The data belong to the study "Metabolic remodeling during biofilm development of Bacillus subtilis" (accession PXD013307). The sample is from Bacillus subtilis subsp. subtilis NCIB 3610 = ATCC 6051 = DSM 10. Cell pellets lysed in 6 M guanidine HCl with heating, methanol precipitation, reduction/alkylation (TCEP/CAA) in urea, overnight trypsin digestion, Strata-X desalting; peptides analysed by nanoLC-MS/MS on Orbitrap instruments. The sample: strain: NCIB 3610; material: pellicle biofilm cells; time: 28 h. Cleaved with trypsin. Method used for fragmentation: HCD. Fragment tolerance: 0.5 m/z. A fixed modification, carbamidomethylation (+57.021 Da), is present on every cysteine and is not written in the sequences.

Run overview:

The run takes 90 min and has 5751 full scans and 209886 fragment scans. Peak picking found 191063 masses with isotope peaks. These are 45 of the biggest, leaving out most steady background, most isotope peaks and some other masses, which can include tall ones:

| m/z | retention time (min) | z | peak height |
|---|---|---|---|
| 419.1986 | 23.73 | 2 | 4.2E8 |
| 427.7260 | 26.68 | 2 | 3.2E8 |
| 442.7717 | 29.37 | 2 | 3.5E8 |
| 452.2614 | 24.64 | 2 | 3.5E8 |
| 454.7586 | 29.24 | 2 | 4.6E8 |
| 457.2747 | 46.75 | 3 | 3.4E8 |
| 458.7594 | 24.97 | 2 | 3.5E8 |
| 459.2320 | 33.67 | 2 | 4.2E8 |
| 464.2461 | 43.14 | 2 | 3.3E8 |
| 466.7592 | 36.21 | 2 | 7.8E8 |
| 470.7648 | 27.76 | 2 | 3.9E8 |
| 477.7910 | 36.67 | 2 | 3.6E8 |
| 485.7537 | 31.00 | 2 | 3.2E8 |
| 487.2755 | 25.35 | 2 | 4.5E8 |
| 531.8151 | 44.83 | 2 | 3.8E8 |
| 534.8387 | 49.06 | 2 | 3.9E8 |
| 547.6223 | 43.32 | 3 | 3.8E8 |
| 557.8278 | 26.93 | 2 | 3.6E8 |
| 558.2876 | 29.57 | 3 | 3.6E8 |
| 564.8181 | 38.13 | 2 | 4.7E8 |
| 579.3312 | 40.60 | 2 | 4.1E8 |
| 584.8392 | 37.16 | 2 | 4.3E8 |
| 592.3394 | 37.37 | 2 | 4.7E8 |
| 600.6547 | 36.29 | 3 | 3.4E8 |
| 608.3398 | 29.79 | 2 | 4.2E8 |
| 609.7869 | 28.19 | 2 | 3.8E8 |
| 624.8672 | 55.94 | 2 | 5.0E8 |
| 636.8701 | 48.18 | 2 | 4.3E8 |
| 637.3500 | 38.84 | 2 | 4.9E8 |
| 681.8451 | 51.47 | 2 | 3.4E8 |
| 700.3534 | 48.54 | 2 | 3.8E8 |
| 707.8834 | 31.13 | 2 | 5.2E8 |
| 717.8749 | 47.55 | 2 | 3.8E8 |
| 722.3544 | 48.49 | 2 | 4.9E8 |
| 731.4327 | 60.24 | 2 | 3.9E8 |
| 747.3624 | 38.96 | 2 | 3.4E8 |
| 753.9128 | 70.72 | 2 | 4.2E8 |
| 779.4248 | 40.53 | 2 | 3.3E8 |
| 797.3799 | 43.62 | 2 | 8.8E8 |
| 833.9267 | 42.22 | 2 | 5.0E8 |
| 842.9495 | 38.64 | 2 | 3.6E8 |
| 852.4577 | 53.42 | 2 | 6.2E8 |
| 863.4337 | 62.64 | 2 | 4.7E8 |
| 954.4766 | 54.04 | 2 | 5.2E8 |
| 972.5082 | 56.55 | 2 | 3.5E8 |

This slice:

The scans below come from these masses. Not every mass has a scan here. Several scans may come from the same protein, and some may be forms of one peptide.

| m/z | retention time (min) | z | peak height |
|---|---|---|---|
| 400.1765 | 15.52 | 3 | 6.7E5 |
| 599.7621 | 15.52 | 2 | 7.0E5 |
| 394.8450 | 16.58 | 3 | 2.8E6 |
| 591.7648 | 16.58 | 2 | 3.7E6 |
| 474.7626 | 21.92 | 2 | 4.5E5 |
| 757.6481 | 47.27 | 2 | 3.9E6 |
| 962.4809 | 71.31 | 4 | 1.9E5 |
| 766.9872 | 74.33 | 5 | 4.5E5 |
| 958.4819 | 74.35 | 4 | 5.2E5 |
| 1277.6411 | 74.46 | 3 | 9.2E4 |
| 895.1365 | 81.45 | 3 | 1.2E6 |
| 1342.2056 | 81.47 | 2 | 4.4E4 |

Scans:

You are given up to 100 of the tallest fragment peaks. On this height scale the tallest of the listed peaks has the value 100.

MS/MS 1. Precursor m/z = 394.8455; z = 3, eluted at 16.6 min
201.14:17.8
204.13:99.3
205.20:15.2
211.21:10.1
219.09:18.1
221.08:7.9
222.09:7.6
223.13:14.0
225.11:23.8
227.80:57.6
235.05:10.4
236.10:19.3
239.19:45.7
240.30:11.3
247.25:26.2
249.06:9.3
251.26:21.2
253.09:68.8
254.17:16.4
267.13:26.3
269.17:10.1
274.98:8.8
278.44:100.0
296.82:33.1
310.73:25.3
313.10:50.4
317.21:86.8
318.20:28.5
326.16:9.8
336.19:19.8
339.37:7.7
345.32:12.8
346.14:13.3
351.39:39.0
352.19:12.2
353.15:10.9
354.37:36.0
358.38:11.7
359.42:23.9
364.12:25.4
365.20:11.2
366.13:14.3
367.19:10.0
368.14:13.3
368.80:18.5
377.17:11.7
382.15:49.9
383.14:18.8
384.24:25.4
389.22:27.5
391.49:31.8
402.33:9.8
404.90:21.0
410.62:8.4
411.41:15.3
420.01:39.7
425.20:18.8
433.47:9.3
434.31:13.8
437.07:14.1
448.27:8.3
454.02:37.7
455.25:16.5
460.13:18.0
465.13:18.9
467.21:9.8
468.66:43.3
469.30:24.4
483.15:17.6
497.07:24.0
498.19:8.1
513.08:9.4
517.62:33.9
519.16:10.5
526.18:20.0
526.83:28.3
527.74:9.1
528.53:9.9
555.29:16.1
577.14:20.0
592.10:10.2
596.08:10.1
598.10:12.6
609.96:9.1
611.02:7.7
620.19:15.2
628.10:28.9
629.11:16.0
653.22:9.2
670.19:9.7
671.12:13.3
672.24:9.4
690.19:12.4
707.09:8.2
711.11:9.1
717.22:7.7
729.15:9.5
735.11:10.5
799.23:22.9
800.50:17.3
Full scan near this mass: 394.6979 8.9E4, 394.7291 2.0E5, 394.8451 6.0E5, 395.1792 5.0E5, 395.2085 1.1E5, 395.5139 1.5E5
Peak annotations: 204.13 y2, 317.21 y3, 454.02 y4, 227.80 y4++, 555.29 y5, 278.44 y5++, 468.66 y8++, 313.10 y8+++, 351.39 y9+++, 384.24 b3, 513.08 b4, 628.10 b5, 729.15 b6
Best hit: MDHEDTHLGK
Match confidence: almost certain, 99%
Source protein: Uncharacterized protein YqhY (yqhY, P54519)

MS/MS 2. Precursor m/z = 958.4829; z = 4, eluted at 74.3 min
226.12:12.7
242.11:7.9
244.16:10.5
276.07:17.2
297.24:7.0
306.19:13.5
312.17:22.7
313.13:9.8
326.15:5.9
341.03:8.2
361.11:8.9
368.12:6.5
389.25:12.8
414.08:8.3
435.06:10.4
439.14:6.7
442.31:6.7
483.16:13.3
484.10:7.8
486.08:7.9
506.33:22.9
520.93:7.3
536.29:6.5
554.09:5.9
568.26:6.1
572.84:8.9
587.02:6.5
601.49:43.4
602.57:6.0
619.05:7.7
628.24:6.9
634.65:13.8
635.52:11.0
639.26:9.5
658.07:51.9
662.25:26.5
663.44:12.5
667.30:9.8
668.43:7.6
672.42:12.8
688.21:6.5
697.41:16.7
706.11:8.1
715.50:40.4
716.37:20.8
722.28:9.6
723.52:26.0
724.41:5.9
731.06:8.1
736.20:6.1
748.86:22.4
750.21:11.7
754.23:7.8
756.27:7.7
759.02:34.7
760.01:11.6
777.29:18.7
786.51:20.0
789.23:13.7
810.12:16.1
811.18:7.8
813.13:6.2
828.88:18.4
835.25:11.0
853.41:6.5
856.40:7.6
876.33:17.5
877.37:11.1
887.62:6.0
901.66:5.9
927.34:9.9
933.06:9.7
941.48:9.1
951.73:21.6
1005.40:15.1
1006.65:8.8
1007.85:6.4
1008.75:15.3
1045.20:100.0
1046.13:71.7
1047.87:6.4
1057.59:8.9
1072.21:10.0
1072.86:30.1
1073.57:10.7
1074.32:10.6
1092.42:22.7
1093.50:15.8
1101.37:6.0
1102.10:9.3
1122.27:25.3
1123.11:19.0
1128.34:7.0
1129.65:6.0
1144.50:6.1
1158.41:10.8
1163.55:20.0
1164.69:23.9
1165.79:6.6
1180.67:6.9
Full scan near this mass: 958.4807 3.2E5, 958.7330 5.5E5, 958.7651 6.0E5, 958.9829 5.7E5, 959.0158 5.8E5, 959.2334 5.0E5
Peak annotations: 306.19 y2, 435.06 y3, 506.33 y4, 662.25 y6, 777.29 y7, 389.25 y7++, 876.33 y8, 1005.40 y9, 1092.42 y10, 628.24 b5, 1072.86 b19++, 715.50 b19+++, 1122.27 b20++, 951.73 y28+++ or b17++, 1163.55 y11 or y23++, 663.44 y6 13C, 877.37 y8 13C, 1093.50 y10 13C
Best hit: MDHEDTHLGKVEIAPEVIEVIAGIAASEVDGVAEMR
Match confidence: almost certain, 99%
Source protein: Uncharacterized protein YqhY (yqhY, P54519)

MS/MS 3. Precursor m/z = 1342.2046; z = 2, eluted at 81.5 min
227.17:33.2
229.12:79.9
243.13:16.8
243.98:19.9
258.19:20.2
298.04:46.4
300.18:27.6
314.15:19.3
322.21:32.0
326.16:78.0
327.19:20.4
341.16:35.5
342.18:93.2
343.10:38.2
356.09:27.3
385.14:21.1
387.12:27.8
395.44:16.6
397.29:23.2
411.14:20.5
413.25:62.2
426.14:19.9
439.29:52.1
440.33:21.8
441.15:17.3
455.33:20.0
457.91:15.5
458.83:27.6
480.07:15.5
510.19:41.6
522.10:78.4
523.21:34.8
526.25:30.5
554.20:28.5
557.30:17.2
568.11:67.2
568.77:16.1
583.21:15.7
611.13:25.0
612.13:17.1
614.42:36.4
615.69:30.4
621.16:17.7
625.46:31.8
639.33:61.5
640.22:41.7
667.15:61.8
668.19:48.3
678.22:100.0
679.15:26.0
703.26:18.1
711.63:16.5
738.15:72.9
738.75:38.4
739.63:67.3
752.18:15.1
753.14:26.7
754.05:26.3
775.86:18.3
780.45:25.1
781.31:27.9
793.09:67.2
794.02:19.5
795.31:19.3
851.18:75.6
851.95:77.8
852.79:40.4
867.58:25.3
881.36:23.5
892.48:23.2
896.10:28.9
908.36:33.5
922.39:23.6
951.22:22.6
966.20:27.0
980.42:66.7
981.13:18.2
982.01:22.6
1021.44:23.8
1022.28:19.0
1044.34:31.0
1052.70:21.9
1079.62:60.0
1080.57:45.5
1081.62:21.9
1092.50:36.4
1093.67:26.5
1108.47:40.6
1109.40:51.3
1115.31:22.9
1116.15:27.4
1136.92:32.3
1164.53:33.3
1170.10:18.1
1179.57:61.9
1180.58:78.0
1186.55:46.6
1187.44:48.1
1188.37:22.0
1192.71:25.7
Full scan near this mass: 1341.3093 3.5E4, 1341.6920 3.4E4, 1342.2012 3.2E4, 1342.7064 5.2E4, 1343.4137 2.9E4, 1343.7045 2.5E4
Peak annotations: 322.21 y2, 522.10 y4, 678.22 y6, 793.09 y7, 892.48 y8, 1021.44 y9, 1108.47 y10, 1179.57 y11, 229.12 b2, 342.18 b3, 413.25 b4, 510.19 b5, 639.33 b6, 980.42 b9, 1079.62 b10, 1192.71 b11, 314.15 a3, 385.14 a4, 621.16 y5 or b6-H2O, 523.21 y4 13C, 679.15 y6 13C, 794.02 y7 13C, 1022.28 y9 13C, 1080.57 b10 13C
Best hit: VEIAPEVIEVIAGIAASEVDGVAEM(ox)R
Match confidence: almost certain, 99%
Source protein: Uncharacterized protein YqhY (yqhY, P54519)

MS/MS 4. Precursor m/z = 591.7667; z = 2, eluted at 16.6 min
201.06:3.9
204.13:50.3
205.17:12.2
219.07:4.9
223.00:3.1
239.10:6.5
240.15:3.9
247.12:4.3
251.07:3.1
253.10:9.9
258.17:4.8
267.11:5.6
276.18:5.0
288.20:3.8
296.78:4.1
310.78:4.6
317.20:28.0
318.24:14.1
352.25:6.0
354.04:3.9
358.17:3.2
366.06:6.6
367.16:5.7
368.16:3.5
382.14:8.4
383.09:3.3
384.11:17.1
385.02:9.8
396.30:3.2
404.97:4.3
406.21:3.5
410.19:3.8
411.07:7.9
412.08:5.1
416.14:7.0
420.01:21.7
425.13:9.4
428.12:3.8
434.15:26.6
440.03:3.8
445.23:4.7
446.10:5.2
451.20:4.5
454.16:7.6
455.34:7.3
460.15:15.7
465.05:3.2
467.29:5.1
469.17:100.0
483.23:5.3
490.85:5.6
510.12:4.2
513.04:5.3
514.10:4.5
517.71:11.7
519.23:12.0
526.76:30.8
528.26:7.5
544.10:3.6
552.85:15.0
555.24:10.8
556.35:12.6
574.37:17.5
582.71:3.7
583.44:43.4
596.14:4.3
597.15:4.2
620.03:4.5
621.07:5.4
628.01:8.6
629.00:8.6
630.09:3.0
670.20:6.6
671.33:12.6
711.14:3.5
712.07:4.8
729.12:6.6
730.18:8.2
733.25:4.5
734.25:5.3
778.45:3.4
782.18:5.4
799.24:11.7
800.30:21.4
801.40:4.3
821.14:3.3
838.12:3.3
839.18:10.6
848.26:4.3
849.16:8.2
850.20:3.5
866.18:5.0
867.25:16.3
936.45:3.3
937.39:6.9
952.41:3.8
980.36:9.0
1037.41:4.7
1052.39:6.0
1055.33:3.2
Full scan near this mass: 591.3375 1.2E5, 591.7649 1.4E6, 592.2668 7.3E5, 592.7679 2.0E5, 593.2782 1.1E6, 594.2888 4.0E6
Same neutral mass as scan 1, in a different charge state and at about the same time. The peaks in common include scan 1's b3, y2, y3, y4 and y5.
Peak annotations: 204.13 y2, 317.20 y3, 454.16 y4, 555.24 y5, 799.24 y7, 936.45 y8, 469.17 y8++, 247.12 b2, 384.11 b3, 366.06 b3-H2O, 711.14 b6-H2O, 848.26 b7-H2O, 219.07 a2
Best hit: MDHEDTHLGK
Match confidence: almost certain, 99%
Source protein: Uncharacterized protein YqhY (yqhY, P54519)

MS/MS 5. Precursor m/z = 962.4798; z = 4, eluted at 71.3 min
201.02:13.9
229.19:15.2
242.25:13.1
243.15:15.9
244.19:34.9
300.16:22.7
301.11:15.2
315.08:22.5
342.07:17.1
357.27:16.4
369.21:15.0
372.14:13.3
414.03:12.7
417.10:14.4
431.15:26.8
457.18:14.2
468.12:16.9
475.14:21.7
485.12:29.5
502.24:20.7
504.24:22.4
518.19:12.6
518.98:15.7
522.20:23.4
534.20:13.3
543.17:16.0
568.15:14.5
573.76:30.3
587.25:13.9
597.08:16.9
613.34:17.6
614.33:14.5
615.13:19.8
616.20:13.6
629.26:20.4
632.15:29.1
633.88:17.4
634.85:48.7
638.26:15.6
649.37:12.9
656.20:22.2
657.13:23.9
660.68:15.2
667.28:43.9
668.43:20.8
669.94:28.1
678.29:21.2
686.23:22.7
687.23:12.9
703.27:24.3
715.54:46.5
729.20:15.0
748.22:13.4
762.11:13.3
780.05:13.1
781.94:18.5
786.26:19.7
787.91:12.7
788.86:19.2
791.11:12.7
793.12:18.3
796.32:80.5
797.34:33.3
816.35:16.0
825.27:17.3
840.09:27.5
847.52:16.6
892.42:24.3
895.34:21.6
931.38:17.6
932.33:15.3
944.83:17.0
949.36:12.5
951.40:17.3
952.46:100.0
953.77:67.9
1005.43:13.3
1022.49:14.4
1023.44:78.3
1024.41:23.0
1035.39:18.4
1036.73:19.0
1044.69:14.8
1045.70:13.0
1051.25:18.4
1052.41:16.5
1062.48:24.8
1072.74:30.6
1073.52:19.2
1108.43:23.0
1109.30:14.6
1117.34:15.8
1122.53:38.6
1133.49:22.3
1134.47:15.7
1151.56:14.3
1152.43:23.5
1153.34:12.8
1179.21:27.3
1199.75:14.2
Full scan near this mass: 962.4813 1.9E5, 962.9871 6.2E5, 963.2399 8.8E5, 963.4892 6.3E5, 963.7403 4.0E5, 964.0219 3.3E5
Compared with scan 2, this peptide measures about 15.99 Da heavier. Shared peaks include that scan's b19++, b19+++ and b20++. Shifted by that mass: that scan's y4 to 522.20, y6 to 678.29, y8 to 892.42, y10 to 1108.43.
Peak annotations: 522.20 y4, 678.29 y6, 892.42 y8, 1108.43 y10, 1023.44 y20++, 729.20 b6, 788.86 b14++, 1072.74 b19++, 715.54 b19+++, 1122.53 b20++, 504.24 y4-H2O, 1109.30 y10 13C
Best hit: MDHEDTHLGKVEIAPEVIEVIAGIAASEVDGVAEM(ox)R
Match confidence: highly likely, 90%
Source protein: Uncharacterized protein YqhY (yqhY, P54519)

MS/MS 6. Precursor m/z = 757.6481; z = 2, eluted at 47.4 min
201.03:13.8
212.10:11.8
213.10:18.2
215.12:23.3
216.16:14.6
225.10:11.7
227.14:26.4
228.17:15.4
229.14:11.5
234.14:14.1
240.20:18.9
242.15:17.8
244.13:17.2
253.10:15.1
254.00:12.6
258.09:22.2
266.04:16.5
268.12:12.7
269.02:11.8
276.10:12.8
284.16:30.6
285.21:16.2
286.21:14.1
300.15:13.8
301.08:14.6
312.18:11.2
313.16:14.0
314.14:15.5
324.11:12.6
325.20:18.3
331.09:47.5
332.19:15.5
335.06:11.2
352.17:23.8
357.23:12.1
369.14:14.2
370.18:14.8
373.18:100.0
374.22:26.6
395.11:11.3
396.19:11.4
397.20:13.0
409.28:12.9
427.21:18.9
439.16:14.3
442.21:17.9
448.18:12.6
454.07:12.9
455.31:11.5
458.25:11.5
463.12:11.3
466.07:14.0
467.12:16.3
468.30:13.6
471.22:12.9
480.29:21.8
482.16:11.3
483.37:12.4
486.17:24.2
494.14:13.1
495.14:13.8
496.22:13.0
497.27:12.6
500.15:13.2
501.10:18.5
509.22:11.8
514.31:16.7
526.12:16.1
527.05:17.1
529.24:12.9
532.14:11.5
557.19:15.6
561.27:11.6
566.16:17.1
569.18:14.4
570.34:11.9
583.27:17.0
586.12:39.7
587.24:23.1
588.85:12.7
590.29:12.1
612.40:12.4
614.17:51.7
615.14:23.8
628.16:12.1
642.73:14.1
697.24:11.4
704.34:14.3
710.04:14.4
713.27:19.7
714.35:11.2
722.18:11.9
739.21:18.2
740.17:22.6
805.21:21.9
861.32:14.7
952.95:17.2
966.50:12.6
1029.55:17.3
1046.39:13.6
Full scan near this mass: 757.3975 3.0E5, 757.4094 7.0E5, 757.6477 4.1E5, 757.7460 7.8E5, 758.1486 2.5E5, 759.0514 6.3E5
Peak annotations: -
Best hit: not identified

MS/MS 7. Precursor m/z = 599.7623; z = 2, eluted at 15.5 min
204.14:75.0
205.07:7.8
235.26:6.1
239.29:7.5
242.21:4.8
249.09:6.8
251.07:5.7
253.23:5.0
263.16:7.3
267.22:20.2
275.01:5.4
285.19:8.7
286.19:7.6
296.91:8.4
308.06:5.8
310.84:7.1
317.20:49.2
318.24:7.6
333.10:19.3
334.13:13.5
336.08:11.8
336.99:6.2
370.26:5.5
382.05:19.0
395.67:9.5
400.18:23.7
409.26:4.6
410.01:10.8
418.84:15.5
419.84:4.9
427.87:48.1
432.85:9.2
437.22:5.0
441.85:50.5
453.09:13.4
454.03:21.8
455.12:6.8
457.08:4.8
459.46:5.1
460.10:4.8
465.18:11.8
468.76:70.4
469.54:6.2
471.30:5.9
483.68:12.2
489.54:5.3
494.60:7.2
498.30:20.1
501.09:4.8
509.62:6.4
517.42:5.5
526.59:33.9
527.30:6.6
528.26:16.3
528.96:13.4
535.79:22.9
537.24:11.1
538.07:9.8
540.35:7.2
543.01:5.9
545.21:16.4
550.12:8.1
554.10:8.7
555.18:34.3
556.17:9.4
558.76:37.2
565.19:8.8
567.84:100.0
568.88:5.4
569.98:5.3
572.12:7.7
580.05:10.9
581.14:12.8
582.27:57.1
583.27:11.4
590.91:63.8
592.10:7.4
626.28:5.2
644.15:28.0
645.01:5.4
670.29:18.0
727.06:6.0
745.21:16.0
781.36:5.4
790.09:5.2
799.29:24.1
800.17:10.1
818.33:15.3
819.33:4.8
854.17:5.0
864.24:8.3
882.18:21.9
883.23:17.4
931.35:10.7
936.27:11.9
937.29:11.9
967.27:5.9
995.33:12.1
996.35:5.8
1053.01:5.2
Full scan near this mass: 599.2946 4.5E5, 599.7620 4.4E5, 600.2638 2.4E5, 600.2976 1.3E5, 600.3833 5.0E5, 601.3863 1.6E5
Relative to scan 4, this peptide measures about 15.99 Da heavier. Shared peaks include that scan's y2, y3, y4, y5, y7, y8 and y8++. Shifted by that mass: that scan's b2 to 263.16.
Peak annotations: 204.14 y2, 317.20 y3, 454.03 y4, 555.18 y5, 670.29 y6, 799.29 y7, 936.27 y8, 468.76 y8++, 263.16 b2, 528.96 b4, 644.15 b5, 745.21 b6, 882.18 b7, 441.85 b7++, 995.33 b8, 437.22 y4-NH3, 537.24 y5-H2O, 781.36 y7-H2O, 382.05 b3-H2O, 626.28 b5-H2O, 864.24 b7-H2O, 501.09 a4, 400.18 b3 or y7++, 526.59 y9++ or b9++, 590.91 prec-H2O++, 455.12 y4 13C, 556.17 y5 13C, 645.01 b5 13C, 800.17 y7 13C, 996.35 b8 13C
Best hit: M(ox)DHEDTHLGK
Match confidence: almost certain, 99%
Source protein: Uncharacterized protein YqhY (yqhY, P54519)

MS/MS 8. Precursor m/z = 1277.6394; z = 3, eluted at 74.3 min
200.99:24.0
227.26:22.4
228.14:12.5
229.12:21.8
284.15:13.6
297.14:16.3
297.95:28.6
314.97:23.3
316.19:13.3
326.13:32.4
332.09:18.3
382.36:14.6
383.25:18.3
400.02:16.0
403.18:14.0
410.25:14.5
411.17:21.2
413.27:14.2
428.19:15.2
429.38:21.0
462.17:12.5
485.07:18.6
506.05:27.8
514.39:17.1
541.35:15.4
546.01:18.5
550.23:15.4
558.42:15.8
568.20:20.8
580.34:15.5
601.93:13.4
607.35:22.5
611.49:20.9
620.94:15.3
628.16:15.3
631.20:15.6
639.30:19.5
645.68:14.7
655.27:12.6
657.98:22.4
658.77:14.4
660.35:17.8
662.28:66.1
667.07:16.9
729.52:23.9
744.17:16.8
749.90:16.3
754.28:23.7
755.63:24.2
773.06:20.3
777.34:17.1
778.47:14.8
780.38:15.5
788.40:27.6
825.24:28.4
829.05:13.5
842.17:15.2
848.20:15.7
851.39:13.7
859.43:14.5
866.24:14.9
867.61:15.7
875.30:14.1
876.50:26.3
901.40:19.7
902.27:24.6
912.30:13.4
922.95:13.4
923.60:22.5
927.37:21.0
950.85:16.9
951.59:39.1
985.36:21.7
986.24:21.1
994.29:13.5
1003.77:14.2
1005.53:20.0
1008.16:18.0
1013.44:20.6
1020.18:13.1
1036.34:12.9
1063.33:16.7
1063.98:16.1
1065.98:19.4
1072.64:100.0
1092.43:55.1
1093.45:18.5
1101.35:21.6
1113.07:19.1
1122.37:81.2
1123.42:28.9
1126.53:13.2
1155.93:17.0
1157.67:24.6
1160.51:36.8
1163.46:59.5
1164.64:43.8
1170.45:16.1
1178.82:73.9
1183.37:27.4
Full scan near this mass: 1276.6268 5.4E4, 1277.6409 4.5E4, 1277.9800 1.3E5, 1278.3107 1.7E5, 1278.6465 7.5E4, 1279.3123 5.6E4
Same neutral mass as scan 2, in a different charge state and at about the same time. Recurring here: that scan's b19++, b20++, y4, y6, y7, y8, y9 and y10.
Peak annotations: 506.05 y4, 662.28 y6, 777.34 y7, 876.50 y8, 1005.53 y9, 1092.43 y10, 1163.46 y11, 628.16 b5, 866.24 b7, 1036.34 b9, 1008.16 b18++, 1072.64 b19++, 1122.37 b20++, 1178.82 b21++, 951.59 b17++ or y28+++, 1093.45 y10 13C, 1164.64 y11 13C
Best hit: MDHEDTHLGKVEIAPEVIEVIAGIAASEVDGVAEMR
Match confidence: almost certain, 99%
Source protein: Uncharacterized protein YqhY (yqhY, P54519)

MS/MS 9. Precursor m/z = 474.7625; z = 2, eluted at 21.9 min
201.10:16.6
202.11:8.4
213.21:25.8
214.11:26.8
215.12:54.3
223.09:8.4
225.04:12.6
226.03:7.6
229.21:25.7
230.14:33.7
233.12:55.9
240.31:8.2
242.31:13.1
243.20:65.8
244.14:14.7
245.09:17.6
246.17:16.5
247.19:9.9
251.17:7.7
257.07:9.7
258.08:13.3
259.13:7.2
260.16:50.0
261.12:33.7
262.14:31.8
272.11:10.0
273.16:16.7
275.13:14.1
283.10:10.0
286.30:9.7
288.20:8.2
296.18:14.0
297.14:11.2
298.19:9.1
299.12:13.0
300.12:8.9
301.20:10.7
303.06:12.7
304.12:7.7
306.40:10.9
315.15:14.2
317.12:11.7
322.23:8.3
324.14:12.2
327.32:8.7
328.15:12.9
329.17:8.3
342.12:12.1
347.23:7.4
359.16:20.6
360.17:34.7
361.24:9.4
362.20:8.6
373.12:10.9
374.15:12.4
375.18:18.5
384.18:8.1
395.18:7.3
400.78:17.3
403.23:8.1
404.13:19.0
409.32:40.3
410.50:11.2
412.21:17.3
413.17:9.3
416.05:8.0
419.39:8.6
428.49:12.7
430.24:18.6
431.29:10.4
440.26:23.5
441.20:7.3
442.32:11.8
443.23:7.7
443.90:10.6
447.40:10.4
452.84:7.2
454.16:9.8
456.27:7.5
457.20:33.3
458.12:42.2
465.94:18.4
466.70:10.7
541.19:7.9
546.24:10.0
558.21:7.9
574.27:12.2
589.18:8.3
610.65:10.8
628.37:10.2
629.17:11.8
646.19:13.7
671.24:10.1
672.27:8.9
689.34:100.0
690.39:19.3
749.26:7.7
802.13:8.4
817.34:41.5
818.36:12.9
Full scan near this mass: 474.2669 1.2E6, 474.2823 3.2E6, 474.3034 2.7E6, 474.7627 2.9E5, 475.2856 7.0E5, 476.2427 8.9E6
Peak annotations: 574.27 y5, 689.34 y6, 817.34 y7, 409.32 y7++, 375.18 b3, 442.32 y4-H2O, 558.21 b5-H2O, 347.23 a3, 243.20 b2-NH3 or y2-NH3, 260.16 y2 or b2, 465.94 prec-H2O++, 690.39 y6 13C, 818.36 y7 13C
Best hit: MKDNSLLK
Match confidence: almost certain, 98%
Source protein: Uncharacterized protein YqhY (yqhY, P54519)

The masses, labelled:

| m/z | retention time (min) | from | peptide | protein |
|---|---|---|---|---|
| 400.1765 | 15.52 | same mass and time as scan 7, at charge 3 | M(ox)DHEDTHLGK | yqhY |
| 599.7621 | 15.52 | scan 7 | M(ox)DHEDTHLGK | yqhY |
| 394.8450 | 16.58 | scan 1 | MDHEDTHLGK | yqhY |
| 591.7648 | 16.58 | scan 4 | MDHEDTHLGK | yqhY |
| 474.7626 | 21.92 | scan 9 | MKDNSLLK | yqhY |
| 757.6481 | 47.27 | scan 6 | unassigned | - |
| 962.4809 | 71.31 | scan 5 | MDHEDTHLGKVEIAPEVIEVIAGIAASEVDGVAEM(ox)R | yqhY |
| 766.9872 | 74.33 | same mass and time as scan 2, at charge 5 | MDHEDTHLGKVEIAPEVIEVIAGIAASEVDGVAEMR | yqhY |
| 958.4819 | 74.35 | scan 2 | MDHEDTHLGKVEIAPEVIEVIAGIAASEVDGVAEMR | yqhY |
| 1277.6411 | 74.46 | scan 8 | MDHEDTHLGKVEIAPEVIEVIAGIAASEVDGVAEMR | yqhY |
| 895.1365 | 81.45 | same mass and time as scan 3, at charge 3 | VEIAPEVIEVIAGIAASEVDGVAEM(ox)R | yqhY |
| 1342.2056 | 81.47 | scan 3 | VEIAPEVIEVIAGIAASEVDGVAEM(ox)R | yqhY |

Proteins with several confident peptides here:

- Scans 1, 2, 3, 4, 5, 7, 8 and 9: 4 peptides of Uncharacterized protein YqhY (yqhY, P54519). These scans cover residues 1-44 of its 135 residues.